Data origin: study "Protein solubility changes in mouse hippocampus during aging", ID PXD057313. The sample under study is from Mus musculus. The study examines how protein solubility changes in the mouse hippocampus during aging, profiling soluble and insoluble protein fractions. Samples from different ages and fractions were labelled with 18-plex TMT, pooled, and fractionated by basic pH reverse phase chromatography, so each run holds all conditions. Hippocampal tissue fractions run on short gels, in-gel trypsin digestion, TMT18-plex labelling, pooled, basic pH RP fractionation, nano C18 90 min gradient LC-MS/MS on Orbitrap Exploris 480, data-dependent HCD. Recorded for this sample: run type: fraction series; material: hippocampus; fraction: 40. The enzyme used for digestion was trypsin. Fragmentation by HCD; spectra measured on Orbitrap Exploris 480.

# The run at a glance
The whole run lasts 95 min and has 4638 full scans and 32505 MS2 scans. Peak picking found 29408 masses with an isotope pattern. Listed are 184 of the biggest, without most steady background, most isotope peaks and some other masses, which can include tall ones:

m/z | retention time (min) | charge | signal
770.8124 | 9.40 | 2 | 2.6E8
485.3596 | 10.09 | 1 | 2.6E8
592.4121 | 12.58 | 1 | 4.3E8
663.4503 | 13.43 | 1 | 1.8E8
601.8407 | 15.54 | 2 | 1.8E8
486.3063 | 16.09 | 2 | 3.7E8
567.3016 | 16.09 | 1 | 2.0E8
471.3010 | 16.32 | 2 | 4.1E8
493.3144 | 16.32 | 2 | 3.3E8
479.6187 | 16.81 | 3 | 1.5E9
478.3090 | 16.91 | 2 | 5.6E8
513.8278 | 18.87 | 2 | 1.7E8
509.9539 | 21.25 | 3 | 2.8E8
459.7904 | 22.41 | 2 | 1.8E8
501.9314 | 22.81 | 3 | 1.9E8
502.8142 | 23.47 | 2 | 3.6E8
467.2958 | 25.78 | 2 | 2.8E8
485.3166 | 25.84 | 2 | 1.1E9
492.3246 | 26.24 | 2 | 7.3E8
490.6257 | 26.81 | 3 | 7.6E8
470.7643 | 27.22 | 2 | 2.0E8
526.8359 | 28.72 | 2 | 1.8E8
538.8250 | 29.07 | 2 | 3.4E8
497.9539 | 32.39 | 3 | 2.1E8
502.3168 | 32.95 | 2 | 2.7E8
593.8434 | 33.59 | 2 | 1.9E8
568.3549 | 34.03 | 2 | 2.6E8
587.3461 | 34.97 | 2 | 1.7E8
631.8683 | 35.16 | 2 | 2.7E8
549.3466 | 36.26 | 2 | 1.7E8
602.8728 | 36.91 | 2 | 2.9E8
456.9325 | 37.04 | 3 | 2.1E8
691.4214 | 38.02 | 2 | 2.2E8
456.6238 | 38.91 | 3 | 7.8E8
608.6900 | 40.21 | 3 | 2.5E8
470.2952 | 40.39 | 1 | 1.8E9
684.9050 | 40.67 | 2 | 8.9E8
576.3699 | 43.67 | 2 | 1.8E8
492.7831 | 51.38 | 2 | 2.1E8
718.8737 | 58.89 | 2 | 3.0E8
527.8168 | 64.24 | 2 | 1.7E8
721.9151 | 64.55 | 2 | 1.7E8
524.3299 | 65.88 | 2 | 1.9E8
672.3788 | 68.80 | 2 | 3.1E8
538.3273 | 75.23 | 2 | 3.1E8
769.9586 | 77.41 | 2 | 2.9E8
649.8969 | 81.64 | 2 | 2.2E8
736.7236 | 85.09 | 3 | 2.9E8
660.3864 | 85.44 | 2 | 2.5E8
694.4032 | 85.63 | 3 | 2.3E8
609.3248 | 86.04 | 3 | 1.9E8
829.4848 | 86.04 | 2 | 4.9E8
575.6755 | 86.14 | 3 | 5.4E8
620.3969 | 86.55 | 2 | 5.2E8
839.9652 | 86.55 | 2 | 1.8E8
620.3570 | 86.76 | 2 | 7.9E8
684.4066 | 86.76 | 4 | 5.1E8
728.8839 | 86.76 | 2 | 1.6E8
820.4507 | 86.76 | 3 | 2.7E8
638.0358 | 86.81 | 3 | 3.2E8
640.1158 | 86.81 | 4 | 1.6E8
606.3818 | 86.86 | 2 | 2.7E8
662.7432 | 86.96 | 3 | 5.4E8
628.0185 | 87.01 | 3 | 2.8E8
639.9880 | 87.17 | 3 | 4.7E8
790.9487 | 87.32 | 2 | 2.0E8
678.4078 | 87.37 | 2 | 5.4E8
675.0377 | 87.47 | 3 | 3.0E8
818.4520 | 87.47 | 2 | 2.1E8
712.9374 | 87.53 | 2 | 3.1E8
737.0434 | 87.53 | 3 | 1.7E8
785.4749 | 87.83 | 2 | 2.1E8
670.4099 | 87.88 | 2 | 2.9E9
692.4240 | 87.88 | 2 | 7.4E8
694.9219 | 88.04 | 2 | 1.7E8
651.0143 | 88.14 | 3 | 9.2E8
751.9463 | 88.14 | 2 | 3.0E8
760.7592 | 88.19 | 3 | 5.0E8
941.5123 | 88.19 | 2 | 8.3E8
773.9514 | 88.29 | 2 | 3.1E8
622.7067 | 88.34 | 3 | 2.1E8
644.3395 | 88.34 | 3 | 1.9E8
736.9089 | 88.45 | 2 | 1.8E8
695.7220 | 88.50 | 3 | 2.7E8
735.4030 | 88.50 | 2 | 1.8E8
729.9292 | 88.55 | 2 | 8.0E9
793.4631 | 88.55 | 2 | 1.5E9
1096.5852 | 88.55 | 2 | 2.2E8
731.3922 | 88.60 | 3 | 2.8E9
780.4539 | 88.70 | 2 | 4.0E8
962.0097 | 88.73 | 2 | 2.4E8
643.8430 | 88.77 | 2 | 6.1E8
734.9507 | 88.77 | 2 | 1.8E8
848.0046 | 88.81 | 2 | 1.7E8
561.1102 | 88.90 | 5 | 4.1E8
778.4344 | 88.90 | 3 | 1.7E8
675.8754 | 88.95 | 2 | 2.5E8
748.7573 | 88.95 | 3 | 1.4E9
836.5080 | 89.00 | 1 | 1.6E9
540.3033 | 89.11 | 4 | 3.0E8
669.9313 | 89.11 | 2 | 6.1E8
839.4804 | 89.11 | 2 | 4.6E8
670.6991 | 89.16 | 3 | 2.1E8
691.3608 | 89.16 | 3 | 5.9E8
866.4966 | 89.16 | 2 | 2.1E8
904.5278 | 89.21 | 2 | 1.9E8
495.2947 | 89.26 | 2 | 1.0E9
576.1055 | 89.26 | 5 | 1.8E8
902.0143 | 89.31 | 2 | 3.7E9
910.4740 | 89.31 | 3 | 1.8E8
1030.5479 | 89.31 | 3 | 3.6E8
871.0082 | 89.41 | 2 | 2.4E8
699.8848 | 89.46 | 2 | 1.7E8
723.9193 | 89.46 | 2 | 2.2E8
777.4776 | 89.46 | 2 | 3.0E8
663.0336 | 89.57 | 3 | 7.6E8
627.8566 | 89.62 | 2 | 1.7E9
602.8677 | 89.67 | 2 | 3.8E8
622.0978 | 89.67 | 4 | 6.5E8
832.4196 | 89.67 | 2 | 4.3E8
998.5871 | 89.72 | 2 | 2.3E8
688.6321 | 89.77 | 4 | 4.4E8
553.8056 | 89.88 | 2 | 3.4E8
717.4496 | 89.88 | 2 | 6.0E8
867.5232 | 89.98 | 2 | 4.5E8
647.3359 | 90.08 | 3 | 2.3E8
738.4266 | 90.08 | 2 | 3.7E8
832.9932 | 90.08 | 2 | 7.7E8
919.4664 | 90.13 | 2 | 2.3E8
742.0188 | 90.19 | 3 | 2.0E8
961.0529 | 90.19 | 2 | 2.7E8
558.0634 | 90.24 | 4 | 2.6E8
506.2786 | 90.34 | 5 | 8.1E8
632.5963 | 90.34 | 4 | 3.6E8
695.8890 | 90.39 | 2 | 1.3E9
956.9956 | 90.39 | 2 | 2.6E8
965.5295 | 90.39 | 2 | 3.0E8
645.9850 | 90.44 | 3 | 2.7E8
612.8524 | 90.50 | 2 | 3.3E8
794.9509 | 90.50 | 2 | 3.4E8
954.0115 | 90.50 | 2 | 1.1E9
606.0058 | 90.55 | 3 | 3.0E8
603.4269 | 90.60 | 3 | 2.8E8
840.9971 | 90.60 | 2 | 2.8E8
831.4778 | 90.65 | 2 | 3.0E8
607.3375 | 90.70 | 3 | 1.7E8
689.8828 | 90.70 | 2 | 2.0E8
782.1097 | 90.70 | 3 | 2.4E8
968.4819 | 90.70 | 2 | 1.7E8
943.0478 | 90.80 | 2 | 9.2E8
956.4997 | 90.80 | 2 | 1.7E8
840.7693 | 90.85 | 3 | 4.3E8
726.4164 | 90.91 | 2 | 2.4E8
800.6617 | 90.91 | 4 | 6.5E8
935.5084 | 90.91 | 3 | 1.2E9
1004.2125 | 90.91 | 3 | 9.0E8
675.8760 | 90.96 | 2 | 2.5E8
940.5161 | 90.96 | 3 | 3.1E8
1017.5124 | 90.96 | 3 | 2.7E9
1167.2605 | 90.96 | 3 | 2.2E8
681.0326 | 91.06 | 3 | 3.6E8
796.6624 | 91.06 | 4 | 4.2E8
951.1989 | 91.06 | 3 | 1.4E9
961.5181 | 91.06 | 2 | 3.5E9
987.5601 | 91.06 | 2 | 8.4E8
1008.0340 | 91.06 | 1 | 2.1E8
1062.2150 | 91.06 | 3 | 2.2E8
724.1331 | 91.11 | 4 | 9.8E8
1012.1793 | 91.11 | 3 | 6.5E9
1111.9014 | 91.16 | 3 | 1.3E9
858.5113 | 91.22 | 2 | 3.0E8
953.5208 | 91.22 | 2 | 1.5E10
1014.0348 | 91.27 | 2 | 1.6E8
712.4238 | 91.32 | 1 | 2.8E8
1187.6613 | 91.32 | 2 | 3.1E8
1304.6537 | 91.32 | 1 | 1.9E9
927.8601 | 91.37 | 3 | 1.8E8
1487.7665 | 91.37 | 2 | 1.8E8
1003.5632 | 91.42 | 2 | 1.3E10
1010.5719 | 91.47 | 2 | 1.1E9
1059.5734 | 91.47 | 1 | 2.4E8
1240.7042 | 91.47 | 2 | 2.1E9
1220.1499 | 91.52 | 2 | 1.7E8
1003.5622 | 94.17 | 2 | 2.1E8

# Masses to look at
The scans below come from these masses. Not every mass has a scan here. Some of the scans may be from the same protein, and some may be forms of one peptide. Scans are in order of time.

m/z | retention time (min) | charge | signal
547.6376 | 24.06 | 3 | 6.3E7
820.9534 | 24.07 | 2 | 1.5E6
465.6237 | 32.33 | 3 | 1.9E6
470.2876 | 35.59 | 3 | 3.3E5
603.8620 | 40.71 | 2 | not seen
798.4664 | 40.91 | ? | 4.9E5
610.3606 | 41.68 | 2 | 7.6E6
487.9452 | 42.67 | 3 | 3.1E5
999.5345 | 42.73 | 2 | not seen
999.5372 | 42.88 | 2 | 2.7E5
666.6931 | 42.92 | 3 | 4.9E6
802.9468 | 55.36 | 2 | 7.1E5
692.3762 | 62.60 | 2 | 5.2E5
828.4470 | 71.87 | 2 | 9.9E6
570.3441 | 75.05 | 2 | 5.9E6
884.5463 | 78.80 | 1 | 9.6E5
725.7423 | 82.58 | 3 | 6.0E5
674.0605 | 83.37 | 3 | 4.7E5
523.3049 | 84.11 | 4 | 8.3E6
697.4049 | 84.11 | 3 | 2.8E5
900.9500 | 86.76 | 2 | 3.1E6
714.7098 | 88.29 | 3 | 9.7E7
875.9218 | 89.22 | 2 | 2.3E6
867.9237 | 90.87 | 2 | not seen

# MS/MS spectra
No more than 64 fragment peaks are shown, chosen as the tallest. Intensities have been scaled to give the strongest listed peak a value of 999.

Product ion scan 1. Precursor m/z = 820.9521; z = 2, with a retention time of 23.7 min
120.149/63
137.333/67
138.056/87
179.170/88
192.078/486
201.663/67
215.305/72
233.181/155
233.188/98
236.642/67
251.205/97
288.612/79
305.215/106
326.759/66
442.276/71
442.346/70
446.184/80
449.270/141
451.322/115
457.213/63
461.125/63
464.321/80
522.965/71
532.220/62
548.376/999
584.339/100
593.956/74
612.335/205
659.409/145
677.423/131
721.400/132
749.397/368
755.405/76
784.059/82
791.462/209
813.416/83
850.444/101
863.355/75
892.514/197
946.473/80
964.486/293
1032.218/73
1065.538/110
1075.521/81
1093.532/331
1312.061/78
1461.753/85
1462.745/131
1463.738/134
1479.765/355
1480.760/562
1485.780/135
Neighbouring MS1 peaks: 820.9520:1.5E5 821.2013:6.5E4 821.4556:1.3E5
Plausible peptides:
- [TMTpro]-GSYHTNEPK[TMTpro]	0.99
Peak identities:
- y1, 451.322
- y2, 548.376
- y3, 677.423
- y4, 791.462
- y5, 892.514
- b2, 449.270
- b3, 612.335
- b4, 749.397
- b5, 850.444
- b6, 964.486
- b7, 1093.532
- y3-H2O, 659.409
- b6-H2O, 946.473
- b7-H2O, 1075.521
- a3, 584.339
- a4, 721.400
- a7, 1065.538
- intact tag, 305.215

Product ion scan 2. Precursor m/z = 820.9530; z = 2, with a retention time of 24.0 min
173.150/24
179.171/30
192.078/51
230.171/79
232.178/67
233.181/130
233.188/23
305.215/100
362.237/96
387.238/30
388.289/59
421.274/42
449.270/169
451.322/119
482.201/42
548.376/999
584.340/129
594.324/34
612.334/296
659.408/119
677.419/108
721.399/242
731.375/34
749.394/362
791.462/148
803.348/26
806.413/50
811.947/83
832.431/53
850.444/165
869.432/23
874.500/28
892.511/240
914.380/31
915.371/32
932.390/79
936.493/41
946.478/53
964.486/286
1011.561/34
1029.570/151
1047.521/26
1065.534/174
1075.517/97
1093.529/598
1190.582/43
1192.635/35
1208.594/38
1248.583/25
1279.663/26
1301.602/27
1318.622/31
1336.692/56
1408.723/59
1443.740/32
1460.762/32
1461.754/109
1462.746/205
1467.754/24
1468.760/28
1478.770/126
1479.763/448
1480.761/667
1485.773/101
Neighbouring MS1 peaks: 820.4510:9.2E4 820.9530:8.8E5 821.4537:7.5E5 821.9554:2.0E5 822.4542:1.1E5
Same precursor as scan 1 and at about the same time. Shared peaks include scan 1's b5, b6, b7, y1, y2, y3, y4 and y5.
Plausible peptides:
- [TMTpro]-GSYHTNEPK[TMTpro]	0.99
Peak identities:
- y1, 451.322
- y2, 548.376
- y3, 677.419
- y4, 791.462
- y5, 892.511
- y6, 1029.570
- y7, 1192.635
- y8, 1279.663
- b1, 362.237
- b2, 449.270
- b3, 612.334
- b4, 749.394
- b5, 850.444
- b6, 964.486
- b7, 1093.529
- b8, 1190.582
- y3-H2O, 659.408
- y5-H2O, 874.500
- y6-H2O, 1011.561
- b3-H2O, 594.324
- b5-H2O, 832.431
- b6-H2O, 946.478
- b7-H2O, 1075.517
- a2, 421.274
- a3, 584.340
- a4, 721.399
- a6, 936.493
- a7, 1065.534
- p-H2O 2+, 811.947
- internal HTNE, 482.201
- intact tag, 305.215

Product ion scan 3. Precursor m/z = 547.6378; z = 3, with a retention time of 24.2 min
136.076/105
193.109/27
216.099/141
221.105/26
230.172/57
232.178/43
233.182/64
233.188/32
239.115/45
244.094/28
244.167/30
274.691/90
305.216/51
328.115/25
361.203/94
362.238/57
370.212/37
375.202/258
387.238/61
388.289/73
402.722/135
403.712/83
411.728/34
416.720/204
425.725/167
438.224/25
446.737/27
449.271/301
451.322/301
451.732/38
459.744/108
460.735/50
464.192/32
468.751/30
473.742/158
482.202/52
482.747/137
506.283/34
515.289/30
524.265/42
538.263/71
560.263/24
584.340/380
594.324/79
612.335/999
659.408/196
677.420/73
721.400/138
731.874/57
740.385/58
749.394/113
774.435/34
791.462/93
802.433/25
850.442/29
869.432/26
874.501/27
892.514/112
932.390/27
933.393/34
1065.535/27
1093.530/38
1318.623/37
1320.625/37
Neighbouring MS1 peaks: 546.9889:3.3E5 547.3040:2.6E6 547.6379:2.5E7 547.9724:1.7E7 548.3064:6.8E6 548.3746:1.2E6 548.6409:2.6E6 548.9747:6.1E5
The same neutral mass as scan 2, in a different charge state and at about the same time. Shared peaks include that scan's b3, b4, b5, b7, y1, y3, y4 and y5.
Plausible peptides:
- [TMTpro]-GSYHTNEPK[TMTpro]	0.99
Peak identities:
- y1, 451.322
- y2 2+, 274.691
- y3, 677.420
- y4, 791.462
- y5, 892.514
- y6 2+, 515.289
- b1, 362.238
- b2, 449.271
- b3, 612.335
- b4, 749.394
- b4 2+, 375.202
- b5, 850.442
- b5 2+, 425.725
- b6 2+, 482.747
- b7, 1093.530
- y3-H2O, 659.408
- y4-NH3, 774.435
- y5-H2O, 874.501
- y6-H2O 2+, 506.283
- b3-H2O, 594.324
- b5-H2O 2+, 416.720
- b6-H2O 2+, 473.742
- b7-H2O 2+, 538.263
- a3, 584.340
- a4, 721.400
- a7, 1065.535
- internal TN, 216.099
- internal HT-H2O, 221.105
- internal HT, 239.115
- internal NE, 244.094
- internal HTNE, 482.202
- immonium Y, 136.076
- intact tag, 305.216

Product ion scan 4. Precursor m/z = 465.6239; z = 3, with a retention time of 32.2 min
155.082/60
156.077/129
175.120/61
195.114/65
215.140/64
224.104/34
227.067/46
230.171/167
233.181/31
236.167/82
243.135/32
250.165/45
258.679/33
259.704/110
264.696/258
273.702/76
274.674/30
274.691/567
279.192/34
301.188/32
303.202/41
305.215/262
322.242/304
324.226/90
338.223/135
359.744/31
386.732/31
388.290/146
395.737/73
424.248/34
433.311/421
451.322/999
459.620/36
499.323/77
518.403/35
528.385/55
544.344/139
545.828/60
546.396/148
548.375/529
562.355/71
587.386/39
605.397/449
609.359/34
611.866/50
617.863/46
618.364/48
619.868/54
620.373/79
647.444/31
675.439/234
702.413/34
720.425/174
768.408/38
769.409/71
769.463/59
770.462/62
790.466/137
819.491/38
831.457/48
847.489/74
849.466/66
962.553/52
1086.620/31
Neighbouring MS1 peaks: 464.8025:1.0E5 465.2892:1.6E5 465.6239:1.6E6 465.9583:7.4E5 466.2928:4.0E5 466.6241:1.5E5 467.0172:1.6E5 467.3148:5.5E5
Plausible peptides:
- [TMTpro]-SLLGDGPK[TMTpro]	0.70
Peak identities:
- y1, 451.322
- y2, 548.375
- y2 2+, 274.691
- y3, 605.397
- y3 2+, 303.202
- y4, 720.425
- b4, 675.439
- b5, 790.466
- b6, 847.489
- y1-H2O, 433.311
- y3-H2O, 587.386
- y4-H2O, 702.413
- a4, 647.444
- a6, 819.491
- p-H2O 3+, 459.620
- internal GP, 155.082
- intact tag, 305.215

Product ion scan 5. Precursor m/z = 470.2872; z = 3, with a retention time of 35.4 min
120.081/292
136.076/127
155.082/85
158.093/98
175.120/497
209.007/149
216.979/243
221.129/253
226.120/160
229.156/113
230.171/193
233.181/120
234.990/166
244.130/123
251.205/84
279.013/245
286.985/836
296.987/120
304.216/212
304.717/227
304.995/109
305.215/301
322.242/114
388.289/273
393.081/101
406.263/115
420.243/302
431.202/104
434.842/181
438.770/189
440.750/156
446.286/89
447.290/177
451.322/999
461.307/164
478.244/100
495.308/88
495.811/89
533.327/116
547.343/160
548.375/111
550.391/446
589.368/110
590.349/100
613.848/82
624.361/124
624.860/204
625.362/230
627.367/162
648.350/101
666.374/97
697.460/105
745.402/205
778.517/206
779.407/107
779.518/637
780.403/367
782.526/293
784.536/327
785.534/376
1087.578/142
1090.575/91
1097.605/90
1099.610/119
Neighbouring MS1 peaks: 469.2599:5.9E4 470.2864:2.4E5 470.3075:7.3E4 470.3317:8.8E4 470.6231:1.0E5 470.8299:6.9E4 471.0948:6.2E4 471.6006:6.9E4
Plausible peptides:
- [TMTpro]-DLDPGRK[TMTpro]	0.80
Peak identities:
- y1, 451.322
- y2 2+, 304.216
- y5 2+, 438.770
- y6 2+, 495.308
- b1, 420.243
- b2, 533.327
- b3, 648.350
- b4, 745.402
- intact tag, 305.215
- y6 2+ 13C, 495.811

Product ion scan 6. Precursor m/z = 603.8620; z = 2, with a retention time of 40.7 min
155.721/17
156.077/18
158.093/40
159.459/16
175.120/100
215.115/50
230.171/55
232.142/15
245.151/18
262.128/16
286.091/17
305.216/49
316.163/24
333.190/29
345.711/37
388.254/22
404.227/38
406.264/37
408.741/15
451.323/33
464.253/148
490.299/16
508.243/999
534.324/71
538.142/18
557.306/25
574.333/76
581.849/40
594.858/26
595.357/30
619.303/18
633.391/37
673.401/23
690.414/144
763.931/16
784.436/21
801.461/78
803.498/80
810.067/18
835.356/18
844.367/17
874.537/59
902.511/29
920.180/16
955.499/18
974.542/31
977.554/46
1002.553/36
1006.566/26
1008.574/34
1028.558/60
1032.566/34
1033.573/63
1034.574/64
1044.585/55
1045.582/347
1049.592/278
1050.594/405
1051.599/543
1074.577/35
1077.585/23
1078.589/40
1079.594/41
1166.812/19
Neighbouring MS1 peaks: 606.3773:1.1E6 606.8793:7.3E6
Plausible peptides:
- [TMTpro]-TQVGLATGR	0.99
Peak identities:
- y1, 175.120
- y2, 232.142
- y3, 333.190
- y4, 404.227
- y6, 574.333
- y7, 673.401
- y8, 801.461
- b1, 406.264
- b2, 534.324
- b3, 633.391
- b4, 690.414
- b5, 803.498
- b6, 874.537
- y1-NH3, 158.093
- y2-NH3, 215.115
- y3-NH3, 316.163
- y6-NH3, 557.306
- y8-NH3, 784.436
- p-H2O 2+, 594.858
- intact tag, 305.216
- p-H2O 2+ 13C, 595.357

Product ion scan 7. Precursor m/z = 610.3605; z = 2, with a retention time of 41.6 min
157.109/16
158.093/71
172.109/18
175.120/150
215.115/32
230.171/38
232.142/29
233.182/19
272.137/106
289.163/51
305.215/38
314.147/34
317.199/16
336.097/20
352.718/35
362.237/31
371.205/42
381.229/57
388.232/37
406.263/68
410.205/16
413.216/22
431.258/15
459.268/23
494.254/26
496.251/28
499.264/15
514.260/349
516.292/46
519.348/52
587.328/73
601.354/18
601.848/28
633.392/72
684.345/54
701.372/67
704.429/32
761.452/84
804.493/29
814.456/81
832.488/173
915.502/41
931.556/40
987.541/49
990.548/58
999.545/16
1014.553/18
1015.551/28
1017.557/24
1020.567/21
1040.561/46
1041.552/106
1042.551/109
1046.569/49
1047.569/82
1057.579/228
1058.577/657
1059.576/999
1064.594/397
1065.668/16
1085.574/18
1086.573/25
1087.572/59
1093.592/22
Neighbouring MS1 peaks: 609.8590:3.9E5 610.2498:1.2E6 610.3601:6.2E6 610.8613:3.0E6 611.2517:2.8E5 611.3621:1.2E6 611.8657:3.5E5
Plausible peptides:
- [TMTpro]-TLNAGAVGGR	0.99
Peak identities:
- y1, 175.120
- y2, 232.142
- y3, 289.163
- y4, 388.232
- y5, 459.268
- y6, 516.292
- y7, 587.328
- y8, 701.372
- y9, 814.456
- b1, 406.263
- b2, 519.348
- b3, 633.392
- b4, 704.429
- b5, 761.452
- b6, 832.488
- b7, 931.556
- y1-H2O, 157.109
- y1-NH3, 158.093
- y2-NH3, 215.115
- y3-NH3, 272.137
- y4-NH3, 371.205
- y6-NH3, 499.264
- y8-NH3, 684.345
- a6, 804.493
- p-H2O 2+, 601.354
- p-NH3 2+, 601.848
- internal NAGA, 314.147
- intact tag, 305.215

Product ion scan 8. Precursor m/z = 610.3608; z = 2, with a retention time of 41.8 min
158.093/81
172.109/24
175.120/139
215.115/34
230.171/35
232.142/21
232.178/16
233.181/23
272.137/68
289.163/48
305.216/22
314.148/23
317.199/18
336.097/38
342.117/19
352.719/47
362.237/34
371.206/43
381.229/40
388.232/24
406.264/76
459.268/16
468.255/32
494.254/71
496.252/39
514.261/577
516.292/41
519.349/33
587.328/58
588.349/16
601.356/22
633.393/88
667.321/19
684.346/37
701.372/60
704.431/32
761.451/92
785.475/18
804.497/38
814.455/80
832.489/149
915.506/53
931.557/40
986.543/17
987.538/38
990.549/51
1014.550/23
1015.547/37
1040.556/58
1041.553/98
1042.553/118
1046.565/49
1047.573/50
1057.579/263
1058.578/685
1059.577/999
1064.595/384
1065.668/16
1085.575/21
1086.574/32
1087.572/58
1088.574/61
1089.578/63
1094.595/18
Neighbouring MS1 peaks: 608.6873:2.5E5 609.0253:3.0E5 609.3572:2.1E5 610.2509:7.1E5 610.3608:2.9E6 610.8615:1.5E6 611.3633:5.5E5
The same precursor as scan 7 and at about the same time. Recurring here: scan 7's y2, y3, y4, y5, y6, y7, y8 and y9.
Plausible peptides:
- [TMTpro]-TLNAGAVGGR	0.99
Peak identities:
- y1, 175.120
- y2, 232.142
- y3, 289.163
- y4, 388.232
- y5, 459.268
- y6, 516.292
- y7, 587.328
- y8, 701.372
- y9, 814.455
- b1, 406.264
- b2, 519.349
- b3, 633.393
- b4, 704.431
- b5, 761.451
- b6, 832.489
- b7, 931.557
- y1-NH3, 158.093
- y2-NH3, 215.115
- y3-NH3, 272.137
- y4-NH3, 371.206
- y8-NH3, 684.346
- a6, 804.497
- p-H2O 2+, 601.356
- internal NAGA, 314.148
- intact tag, 305.216

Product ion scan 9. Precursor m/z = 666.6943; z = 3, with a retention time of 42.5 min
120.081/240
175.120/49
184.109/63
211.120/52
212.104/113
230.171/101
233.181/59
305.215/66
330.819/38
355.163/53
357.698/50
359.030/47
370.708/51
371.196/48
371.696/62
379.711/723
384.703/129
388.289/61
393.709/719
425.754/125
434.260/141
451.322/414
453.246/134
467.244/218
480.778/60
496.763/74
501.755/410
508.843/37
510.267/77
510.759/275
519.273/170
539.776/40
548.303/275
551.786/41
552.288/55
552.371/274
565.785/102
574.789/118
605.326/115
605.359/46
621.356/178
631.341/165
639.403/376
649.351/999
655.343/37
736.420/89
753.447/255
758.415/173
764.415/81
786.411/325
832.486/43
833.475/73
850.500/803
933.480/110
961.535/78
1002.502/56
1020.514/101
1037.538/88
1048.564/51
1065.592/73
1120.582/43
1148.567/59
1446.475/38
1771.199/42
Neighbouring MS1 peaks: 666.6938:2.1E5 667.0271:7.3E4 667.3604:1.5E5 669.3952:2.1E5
Plausible peptides:
- [TMTpro]-ENTHFSQPNSTK[TMTpro]	0.99
Peak identities:
- y1, 451.322
- y2, 552.371
- y3, 639.403
- y4, 753.447
- y5, 850.500
- y5 2+, 425.754
- y7, 1065.592
- b1, 434.260
- b2, 548.303
- b3, 649.351
- b4, 786.411
- b4 2+, 393.709
- b5, 933.480
- b5 2+, 467.244
- b6, 1020.514
- b6 2+, 510.759
- b7, 1148.567
- b7 2+, 574.789
- y4-NH3, 736.420
- y5-H2O, 832.486
- y5-NH3, 833.475
- y6-NH3, 961.535
- y6-H2O 2+, 480.778
- y7-NH3, 1048.564
- b3-H2O, 631.341
- b4-H2O 2+, 384.703
- b6-H2O, 1002.502
- b6-H2O 2+, 501.755
- b7-H2O 2+, 565.785
- a3, 621.356
- a4, 758.415
- a7, 1120.582
- internal PN-CO, 184.109
- internal PN, 212.104
- immonium F, 120.081
- intact tag, 305.215

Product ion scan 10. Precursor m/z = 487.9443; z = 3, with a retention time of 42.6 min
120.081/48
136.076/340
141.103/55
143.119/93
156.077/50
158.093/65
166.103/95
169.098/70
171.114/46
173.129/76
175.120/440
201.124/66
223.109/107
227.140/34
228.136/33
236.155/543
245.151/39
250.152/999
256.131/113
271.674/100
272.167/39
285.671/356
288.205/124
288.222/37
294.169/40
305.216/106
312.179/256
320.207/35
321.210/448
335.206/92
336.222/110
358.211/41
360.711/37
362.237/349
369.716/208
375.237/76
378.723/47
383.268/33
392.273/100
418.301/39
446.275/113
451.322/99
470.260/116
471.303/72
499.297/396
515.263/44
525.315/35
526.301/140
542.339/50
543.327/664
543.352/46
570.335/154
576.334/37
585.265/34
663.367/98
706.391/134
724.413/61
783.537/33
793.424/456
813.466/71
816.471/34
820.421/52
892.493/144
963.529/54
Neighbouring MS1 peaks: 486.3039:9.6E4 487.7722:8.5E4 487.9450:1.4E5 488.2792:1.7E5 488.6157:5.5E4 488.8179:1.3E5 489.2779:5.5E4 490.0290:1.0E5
Plausible peptides:
- [TMTpro]-GHAVSYPASIR	0.99
Peak identities:
- y1, 175.120
- y2, 288.205
- y3, 375.237
- y4, 446.275
- y5, 543.327
- y5 2+, 272.167
- y6, 706.391
- y7, 793.424
- y8, 892.493
- y9, 963.529
- b1, 362.237
- b2, 499.297
- b2 2+, 250.152
- b3, 570.335
- b3 2+, 285.671
- b4 2+, 335.206
- b5 2+, 378.723
- y1-NH3, 158.093
- y3-NH3, 358.211
- y5-H2O, 525.315
- y5-NH3, 526.301
- b5-H2O 2+, 369.716
- a2, 471.303
- a3, 542.339
- internal PA-CO, 141.103
- internal AV-CO, 143.119
- internal PA, 169.098
- internal AV, 171.114
- internal SI-CO, 173.129
- internal SI, 201.124
- internal PAS, 256.131
- immonium Y, 136.076
- intact tag, 305.216

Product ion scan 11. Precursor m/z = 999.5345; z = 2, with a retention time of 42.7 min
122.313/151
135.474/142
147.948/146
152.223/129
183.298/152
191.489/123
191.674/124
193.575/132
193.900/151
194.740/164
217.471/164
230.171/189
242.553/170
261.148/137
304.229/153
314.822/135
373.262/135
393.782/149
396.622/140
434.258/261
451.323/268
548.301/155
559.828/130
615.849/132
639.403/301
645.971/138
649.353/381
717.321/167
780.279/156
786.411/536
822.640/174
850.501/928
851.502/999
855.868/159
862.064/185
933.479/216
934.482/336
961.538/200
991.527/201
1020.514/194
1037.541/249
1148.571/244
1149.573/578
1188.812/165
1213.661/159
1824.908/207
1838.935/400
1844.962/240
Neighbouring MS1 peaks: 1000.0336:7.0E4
Same neutral mass as scan 9, at another charge and at about the same time. The peaks in common include scan 9's b3, b4, b5, b6, b7, y1, y3 and y5.
Plausible peptides:
- [TMTpro]-ENTHFSQPNSTK[TMTpro]	0.99
Peak identities:
- y1, 451.323
- y3, 639.403
- y5, 850.501
- b1, 434.258
- b2, 548.301
- b3, 649.353
- b4, 786.411
- b5, 933.479
- b6, 1020.514
- b7, 1148.571
- y6-NH3, 961.538
- y5 13C, 851.502

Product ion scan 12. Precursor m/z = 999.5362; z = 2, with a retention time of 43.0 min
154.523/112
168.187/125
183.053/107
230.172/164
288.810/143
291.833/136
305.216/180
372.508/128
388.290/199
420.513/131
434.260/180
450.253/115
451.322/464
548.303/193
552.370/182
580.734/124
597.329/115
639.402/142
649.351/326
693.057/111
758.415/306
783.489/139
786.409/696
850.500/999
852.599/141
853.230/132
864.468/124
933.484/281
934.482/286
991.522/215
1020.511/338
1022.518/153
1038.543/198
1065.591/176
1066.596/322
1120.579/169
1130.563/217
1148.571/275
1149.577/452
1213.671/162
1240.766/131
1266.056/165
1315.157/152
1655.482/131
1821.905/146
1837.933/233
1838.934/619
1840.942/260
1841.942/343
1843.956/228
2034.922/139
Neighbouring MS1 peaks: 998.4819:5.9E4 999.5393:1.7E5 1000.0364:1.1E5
Same neutral mass as scan 9, in a different charge state and at about the same time. The peaks in common include scan 9's b5, b6, b7, y1, y2, y3, y5 and y7.
Plausible peptides:
- [TMTpro]-ENTHFSQPNSTK[TMTpro]	0.99
Peak identities:
- y1, 451.322
- y2, 552.370
- y3, 639.402
- y5, 850.500
- y7, 1065.591
- b1, 434.260
- b2, 548.303
- b3, 649.351
- b4, 786.409
- b5, 933.484
- b6, 1020.511
- b7, 1148.571
- b7-H2O, 1130.563
- a4, 758.415
- a7, 1120.579
- intact tag, 305.216
- b5 13C, 934.482

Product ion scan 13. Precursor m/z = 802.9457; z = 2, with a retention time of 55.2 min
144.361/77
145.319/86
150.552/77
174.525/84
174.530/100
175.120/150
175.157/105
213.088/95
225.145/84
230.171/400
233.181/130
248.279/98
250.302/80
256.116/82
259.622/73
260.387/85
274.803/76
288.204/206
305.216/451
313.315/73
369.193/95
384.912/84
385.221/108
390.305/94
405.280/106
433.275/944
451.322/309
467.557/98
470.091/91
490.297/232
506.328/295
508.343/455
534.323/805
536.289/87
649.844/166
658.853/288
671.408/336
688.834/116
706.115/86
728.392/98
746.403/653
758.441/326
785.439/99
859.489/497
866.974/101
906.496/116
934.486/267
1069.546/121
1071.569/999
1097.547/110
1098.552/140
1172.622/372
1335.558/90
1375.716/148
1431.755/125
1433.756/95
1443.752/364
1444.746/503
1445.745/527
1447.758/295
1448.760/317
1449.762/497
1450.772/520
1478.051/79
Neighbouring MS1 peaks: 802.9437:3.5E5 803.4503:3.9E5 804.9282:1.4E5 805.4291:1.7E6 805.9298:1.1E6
Plausible peptides:
- [TMTpro]-QTPDTSYGK[TMTpro]	0.99
Peak identities:
- y1, 451.322
- y2, 508.343
- y3, 671.408
- y4, 758.441
- y5, 859.489
- y7, 1071.569
- y7 2+, 536.289
- y8, 1172.622
- b1, 433.275
- b2, 534.323
- b4, 746.403
- b6, 934.486
- b7, 1097.547
- b4-H2O, 728.392
- a1, 405.280
- a2, 506.328
- a6, 906.496
- a7, 1069.546
- internal PD, 213.088
- intact tag, 305.216
- b7 13C, 1098.552

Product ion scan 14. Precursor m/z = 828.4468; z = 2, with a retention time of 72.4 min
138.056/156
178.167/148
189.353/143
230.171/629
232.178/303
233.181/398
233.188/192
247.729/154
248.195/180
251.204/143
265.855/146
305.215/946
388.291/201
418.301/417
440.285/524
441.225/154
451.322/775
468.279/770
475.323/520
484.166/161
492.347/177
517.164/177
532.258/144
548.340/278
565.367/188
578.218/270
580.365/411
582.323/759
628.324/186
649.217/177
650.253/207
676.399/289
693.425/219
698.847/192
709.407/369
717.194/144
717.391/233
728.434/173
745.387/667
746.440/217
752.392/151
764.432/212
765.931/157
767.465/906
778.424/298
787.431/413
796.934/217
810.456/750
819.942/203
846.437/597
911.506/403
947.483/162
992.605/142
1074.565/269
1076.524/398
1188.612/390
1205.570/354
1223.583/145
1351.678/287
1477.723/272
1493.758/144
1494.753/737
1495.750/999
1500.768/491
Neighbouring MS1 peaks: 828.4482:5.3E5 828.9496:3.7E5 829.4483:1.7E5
Plausible peptides:
- [TMTpro]-YNYTTEEK[TMTpro]	0.99
Peak identities:
- y1, 451.322
- y2, 580.365
- y3, 709.407
- y4, 810.456
- y5, 911.506
- y6, 1074.565
- y7, 1188.612
- b1, 468.279
- b2, 582.323
- b3, 745.387
- b4, 846.437
- b5, 947.483
- b6, 1076.524
- b7, 1205.570
- a1, 440.285
- a3, 717.391
- intact tag, 305.215

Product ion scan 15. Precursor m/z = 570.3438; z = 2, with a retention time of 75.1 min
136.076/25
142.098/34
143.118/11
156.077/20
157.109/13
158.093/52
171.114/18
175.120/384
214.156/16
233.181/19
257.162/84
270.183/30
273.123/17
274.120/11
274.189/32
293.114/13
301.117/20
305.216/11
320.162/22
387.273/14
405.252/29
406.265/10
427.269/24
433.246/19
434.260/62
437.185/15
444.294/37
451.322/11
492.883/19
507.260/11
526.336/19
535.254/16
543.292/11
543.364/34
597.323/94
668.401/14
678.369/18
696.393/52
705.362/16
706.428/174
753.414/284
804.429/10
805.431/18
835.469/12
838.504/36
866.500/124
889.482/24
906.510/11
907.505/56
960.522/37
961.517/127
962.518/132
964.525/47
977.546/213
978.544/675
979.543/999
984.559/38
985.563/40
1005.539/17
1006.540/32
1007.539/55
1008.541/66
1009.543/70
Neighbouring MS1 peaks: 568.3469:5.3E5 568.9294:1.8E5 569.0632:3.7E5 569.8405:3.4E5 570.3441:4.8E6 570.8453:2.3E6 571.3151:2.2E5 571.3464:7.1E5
Plausible peptides:
- [TMTpro]-EYVGIVR	0.99
Peak identities:
- y1, 175.120
- y2, 274.189
- y3, 387.273
- y4, 444.294
- y5, 543.364
- y6, 706.428
- b1, 434.260
- b2, 597.323
- b3, 696.393
- b4, 753.414
- b5, 866.500
- y1-H2O, 157.109
- y1-NH3, 158.093
- y2-NH3, 257.162
- y4-NH3, 427.269
- y5-NH3, 526.336
- a1, 406.265
- a3, 668.401
- a5, 838.504
- internal VGI, 270.183
- internal YVG, 320.162
- internal YVGI, 433.246
- immonium Y, 136.076
- intact tag, 305.216

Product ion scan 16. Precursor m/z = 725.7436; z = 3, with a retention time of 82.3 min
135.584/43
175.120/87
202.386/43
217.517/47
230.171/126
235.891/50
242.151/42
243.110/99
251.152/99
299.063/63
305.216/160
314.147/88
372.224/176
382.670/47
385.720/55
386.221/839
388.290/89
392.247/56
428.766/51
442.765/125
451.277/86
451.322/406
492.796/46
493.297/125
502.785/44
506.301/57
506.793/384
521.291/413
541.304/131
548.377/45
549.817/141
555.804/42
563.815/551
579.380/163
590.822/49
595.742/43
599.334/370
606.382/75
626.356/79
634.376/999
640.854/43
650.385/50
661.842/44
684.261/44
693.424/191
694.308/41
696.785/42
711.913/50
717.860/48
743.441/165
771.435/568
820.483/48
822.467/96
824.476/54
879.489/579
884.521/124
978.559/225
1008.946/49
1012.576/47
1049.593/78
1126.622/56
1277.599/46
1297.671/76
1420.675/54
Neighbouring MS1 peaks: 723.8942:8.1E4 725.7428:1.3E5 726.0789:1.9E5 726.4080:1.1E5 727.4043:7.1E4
Plausible peptides:
- [TMTpro]-SELHIQNAVGENQK[TMTpro]	0.99
Peak identities:
- y1, 451.322
- y2, 579.380
- y3, 693.424
- y4, 822.467
- y5, 879.489
- y6, 978.559
- y7, 1049.593
- b1, 392.247
- b2, 521.291
- b3, 634.376
- b4, 771.435
- b4 2+, 386.221
- b5, 884.521
- b5 2+, 442.765
- b6, 1012.576
- b6 2+, 506.793
- b7, 1126.622
- b7 2+, 563.815
- b8 2+, 599.334
- b8-NH3 2+, 590.822
- a2, 493.297
- a3, 606.382
- a4, 743.441
- internal IQ, 242.151
- internal QN, 243.110
- internal LH, 251.152
- internal QNA, 314.147
- intact tag, 305.216

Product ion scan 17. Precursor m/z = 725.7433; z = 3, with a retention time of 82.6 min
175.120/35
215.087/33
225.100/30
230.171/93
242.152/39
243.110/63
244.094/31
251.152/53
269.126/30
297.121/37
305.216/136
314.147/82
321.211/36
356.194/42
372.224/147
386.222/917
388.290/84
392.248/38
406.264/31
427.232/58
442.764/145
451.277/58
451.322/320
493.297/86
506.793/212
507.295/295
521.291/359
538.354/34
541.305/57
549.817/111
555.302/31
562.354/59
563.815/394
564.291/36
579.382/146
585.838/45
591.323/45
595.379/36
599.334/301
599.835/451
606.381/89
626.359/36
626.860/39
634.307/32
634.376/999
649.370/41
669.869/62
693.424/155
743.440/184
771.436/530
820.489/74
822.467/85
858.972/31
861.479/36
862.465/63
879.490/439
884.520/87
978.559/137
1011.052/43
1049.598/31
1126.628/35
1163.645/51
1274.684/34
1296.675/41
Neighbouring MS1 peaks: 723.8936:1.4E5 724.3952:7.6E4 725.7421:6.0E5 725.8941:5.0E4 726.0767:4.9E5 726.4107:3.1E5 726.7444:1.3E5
Same precursor as scan 16 and at about the same time. Recurring here: that scan's b8 2+, y1, y2, y3, y4, y5, y6 and y7.
Plausible peptides:
- [TMTpro]-SELHIQNAVGENQK[TMTpro]	0.99
Peak identities:
- y1, 451.322
- y2, 579.382
- y3, 693.424
- y4, 822.467
- y5, 879.490
- y6, 978.559
- y7, 1049.598
- y8, 1163.645
- b1, 392.248
- b2, 521.291
- b3, 634.376
- b4, 771.436
- b4 2+, 386.222
- b5, 884.520
- b5 2+, 442.764
- b6 2+, 506.793
- b7, 1126.628
- b7 2+, 563.815
- b8 2+, 599.334
- y2-NH3, 562.354
- y5-H2O, 861.479
- y5-NH3, 862.465
- b7-NH3 2+, 555.302
- a2, 493.297
- a3, 606.381
- a4, 743.440
- internal IQ, 242.152
- internal QN, 243.110
- internal EN, 244.094
- internal LH, 251.152
- internal QNA, 314.147
- internal IQN, 356.194
- internal IQNA, 427.232
- intact tag, 305.216

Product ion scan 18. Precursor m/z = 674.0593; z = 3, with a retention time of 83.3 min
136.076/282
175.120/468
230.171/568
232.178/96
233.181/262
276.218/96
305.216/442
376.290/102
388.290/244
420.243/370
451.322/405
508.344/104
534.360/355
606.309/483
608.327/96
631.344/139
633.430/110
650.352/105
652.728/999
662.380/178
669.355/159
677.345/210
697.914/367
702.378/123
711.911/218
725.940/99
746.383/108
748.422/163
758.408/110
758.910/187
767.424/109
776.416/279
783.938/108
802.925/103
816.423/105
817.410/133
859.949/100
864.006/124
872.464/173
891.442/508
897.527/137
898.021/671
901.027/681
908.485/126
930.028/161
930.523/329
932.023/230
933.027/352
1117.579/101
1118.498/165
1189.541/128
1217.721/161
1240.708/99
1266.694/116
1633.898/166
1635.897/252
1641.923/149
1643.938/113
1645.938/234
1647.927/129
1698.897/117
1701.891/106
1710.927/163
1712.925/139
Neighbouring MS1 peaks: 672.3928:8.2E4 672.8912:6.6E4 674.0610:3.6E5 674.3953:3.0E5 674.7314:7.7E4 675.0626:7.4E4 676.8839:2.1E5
Plausible peptides:
- [TMTpro]-DADAVDK[TMTpro]VM[Oxidation]K[TMTpro]	0.99
Peak identities:
- y1, 451.322
- b1, 420.243
- b3, 606.309
- b4, 677.345
- b5, 776.416
- b6, 891.442
- b7 2+, 662.380
- b8 2+, 711.911
- y2-CH4SO, 534.360
- y3-CH4SO, 633.430
- b5-H2O, 758.408
- a5, 748.422
- p-CH4SO 3+, 652.728
- intact tag, 305.216

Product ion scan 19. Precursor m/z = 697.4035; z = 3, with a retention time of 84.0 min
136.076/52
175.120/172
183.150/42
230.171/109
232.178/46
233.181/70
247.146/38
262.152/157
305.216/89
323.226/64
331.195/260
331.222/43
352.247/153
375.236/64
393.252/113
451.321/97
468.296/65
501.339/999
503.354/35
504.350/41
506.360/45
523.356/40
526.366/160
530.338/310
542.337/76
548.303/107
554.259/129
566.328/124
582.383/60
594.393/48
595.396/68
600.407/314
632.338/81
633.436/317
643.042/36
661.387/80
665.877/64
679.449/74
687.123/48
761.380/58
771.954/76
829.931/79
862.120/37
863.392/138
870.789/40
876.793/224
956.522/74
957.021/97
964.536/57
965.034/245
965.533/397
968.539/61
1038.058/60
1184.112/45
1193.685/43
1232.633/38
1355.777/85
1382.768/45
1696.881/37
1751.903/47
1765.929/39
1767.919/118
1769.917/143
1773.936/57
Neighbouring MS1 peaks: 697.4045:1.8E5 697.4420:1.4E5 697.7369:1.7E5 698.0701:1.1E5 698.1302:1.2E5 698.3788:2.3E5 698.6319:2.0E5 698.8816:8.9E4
Plausible peptides:
- [TMTpro]-QDLVHK[TMTpro]EQELSR	0.90
Peak identities:
- y1, 175.120
- y2, 262.152
- y3, 375.236
- y5, 632.338
- y6, 761.380
- y7, 1193.685
- y8 2+, 665.877
- y10 2+, 771.954
- b2, 548.303
- b3, 661.387
- intact tag, 305.216

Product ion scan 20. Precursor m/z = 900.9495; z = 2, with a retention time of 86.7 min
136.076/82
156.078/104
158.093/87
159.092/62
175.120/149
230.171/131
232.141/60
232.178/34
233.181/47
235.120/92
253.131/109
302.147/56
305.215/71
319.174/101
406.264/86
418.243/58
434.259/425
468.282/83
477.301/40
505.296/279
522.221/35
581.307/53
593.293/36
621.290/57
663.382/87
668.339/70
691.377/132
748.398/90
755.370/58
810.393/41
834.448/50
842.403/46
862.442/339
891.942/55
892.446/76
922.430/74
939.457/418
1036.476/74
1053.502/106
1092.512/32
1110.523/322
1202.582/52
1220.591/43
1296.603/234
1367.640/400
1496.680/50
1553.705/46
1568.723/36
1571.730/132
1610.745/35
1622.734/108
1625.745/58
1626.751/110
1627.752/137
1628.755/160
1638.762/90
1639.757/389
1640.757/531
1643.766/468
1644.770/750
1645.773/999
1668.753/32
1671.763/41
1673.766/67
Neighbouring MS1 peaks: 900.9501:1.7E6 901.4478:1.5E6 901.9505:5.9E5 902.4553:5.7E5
Plausible peptides:
- [TMTpro]-EAWGNPSSSYVSGR	0.99
Peak identities:
- y1, 175.120
- y2, 232.141
- y3, 319.174
- y4, 418.243
- y5, 581.307
- y6, 668.339
- y7, 755.370
- y8, 842.403
- y9, 939.457
- y10, 1053.502
- y11, 1110.523
- y12, 1296.603
- y13, 1367.640
- b1, 434.259
- b2, 505.296
- b3, 691.377
- b4, 748.398
- b5, 862.442
- b9, 1220.591
- y1-NH3, 158.093
- y3-NH3, 302.147
- y9-NH3, 922.430
- y10-NH3, 1036.476
- y11-H2O, 1092.512
- b9-H2O, 1202.582
- a1, 406.264
- a2, 477.301
- a3, 663.382
- a5, 834.448
- p-H2O 2+, 891.942
- internal PSSSY, 522.221
- internal PSSSYV, 621.290
- immonium Y, 136.076
- immonium W, 159.092
- intact tag, 305.215
- p-H2O 2+ 13C, 892.446

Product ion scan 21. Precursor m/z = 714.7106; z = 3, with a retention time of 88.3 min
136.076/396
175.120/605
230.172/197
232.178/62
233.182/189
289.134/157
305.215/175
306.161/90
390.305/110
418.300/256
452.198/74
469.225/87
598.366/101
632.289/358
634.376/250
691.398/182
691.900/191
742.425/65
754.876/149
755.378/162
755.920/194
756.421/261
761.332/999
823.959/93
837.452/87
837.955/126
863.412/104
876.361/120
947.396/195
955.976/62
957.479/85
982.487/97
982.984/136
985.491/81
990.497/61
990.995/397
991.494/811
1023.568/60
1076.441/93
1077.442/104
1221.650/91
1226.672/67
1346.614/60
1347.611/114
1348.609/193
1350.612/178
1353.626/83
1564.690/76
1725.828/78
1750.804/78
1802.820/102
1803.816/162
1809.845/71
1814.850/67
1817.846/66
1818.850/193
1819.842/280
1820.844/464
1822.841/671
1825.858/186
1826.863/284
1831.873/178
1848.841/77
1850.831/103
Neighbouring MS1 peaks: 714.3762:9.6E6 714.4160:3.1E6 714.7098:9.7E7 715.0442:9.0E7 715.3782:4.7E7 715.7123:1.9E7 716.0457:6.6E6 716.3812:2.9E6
Plausible peptides:
- [TMTpro]-LTDK[TMTpro]EADEYYMR	0.99
Peak identities:
- y1, 175.120
- y2, 306.161
- y3, 469.225
- y4, 632.289
- y5, 761.332
- y6, 876.361
- y7, 947.396
- y8, 1076.441
- y9 2+, 754.876
- b1, 418.300
- b3, 634.376
- b5 2+, 598.366
- b7 2+, 691.398
- b8 2+, 755.920
- b9 2+, 837.452
- y2-NH3, 289.134
- y3-NH3, 452.198
- a1, 390.305
- immonium Y, 136.076
- intact tag, 305.215
- b7 2+ 13C, 691.900
- y9 2+ 13C, 755.378
- b8 2+ 13C, 756.421
- b9 2+ 13C, 837.955
- y8 13C, 1077.442

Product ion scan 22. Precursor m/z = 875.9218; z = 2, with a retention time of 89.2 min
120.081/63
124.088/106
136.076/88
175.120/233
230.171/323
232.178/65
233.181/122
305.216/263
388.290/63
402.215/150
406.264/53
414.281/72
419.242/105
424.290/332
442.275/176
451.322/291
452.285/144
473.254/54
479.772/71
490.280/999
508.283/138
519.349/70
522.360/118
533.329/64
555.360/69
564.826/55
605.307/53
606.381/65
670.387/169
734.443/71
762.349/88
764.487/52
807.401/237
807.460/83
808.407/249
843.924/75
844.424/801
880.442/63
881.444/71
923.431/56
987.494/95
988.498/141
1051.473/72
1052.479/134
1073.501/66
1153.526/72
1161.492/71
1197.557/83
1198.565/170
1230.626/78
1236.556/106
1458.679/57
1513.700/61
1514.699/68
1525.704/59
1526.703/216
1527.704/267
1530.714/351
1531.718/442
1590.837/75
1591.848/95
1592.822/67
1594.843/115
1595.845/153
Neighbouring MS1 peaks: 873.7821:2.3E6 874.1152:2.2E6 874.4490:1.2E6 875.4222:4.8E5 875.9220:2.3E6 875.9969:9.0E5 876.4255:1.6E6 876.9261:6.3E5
Plausible peptides:
- [TMTpro]-FM[Oxidation]TEDTTDAPFR	0.99
Peak identities:
- y1, 175.120
- y3, 419.242
- y4, 490.280
- y5, 605.307
- y7, 807.401
- y9, 1051.473
- b1, 452.285
- y3-NH3, 402.215
- y4-NH3, 473.254
- b5-CH4SO, 880.442
- a1, 424.290
- p-CH4SO 2+, 843.924
- immonium F, 120.081
- intact tag, 305.216
- b5-CH4SO 13C, 881.444

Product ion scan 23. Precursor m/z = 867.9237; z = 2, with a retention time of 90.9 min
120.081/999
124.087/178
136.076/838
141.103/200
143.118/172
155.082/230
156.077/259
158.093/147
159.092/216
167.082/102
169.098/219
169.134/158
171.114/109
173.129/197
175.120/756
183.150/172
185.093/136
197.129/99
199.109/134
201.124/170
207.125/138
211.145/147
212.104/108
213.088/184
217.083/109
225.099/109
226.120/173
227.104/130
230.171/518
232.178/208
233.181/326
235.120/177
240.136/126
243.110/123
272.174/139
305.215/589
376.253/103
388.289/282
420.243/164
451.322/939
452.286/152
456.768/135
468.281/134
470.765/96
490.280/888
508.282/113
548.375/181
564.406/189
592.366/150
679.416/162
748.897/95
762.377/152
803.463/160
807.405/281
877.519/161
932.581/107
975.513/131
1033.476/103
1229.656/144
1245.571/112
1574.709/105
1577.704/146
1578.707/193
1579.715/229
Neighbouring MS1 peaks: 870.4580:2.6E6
Against scan 22, this peptide measures about 16.00 Da lighter. Shared peaks include scan 22's b1, y1, y4 and y7.
Plausible peptides:
- [TMTpro]-FMTEDTTDAPFR	0.90
Peak identities:
- y1, 175.120
- y4, 490.280
- y7, 807.405
- b1, 452.286
- b8, 1245.571
- y1-NH3, 158.093
- immonium F, 120.081
- intact tag, 305.215

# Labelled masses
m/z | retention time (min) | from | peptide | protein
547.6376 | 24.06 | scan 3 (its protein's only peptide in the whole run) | [TMTpro]-GSYHTNEPK[TMTpro] | Cntnap1 (rests on one peptide)
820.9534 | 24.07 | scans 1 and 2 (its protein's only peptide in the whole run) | [TMTpro]-GSYHTNEPK[TMTpro] | Cntnap1 (rests on one peptide)
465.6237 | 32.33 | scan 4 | [TMTpro]-SLLGDGPK[TMTpro] (uncertain) | -
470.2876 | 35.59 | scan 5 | [TMTpro]-DLDPGRK[TMTpro] (uncertain) | Tnxb, if the peptide is right
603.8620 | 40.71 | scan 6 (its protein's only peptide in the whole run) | [TMTpro]-TQVGLATGR | Dcaf11 (rests on one peptide)
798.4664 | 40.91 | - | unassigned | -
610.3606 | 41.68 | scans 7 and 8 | [TMTpro]-TLNAGAVGGR | Shisa6
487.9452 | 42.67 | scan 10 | [TMTpro]-GHAVSYPASIR | Tnxb
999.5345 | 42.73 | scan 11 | [TMTpro]-ENTHFSQPNSTK[TMTpro] | Fmr1
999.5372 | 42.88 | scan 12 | [TMTpro]-ENTHFSQPNSTK[TMTpro] | Fmr1
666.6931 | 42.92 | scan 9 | [TMTpro]-ENTHFSQPNSTK[TMTpro] | Fmr1
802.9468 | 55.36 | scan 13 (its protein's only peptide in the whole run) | [TMTpro]-QTPDTSYGK[TMTpro] | Fchsd2 (rests on one peptide)
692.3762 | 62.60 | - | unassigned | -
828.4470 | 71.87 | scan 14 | [TMTpro]-YNYTTEEK[TMTpro] | Cyfip1
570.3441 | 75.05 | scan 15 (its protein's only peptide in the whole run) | [TMTpro]-EYVGIVR | Dkc1 (rests on one peptide)
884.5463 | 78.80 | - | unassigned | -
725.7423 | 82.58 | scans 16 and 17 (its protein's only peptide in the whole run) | [TMTpro]-SELHIQNAVGENQK[TMTpro] | Cntnap4 (rests on one peptide)
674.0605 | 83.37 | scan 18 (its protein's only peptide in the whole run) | [TMTpro]-DADAVDK[TMTpro]VM[Oxidation]K[TMTpro] | S100a1 (rests on one peptide)
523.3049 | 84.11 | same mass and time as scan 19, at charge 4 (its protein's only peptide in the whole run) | [TMTpro]-QDLVHK[TMTpro]EQELSR | Fbxo41 (rests on one peptide)
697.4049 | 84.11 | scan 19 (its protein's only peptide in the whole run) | [TMTpro]-QDLVHK[TMTpro]EQELSR | Fbxo41 (rests on one peptide)
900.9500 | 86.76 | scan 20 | [TMTpro]-EAWGNPSSSYVSGR | Scly
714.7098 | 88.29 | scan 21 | [TMTpro]-LTDK[TMTpro]EADEYYMR | Shisa6
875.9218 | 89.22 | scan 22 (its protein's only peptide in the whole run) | [TMTpro]-FM[Oxidation]TEDTTDAPFR | Serpinb1a (rests on one peptide)
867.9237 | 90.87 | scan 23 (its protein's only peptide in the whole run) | [TMTpro]-FMTEDTTDAPFR | Serpinb1a (rests on one peptide)

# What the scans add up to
- Scans 7, 8 and 21: 2 peptides of Protein shisa-6 (Shisa6, Q3UH99). These scans cover residues 39-48 and 342-353 of its 525 residues.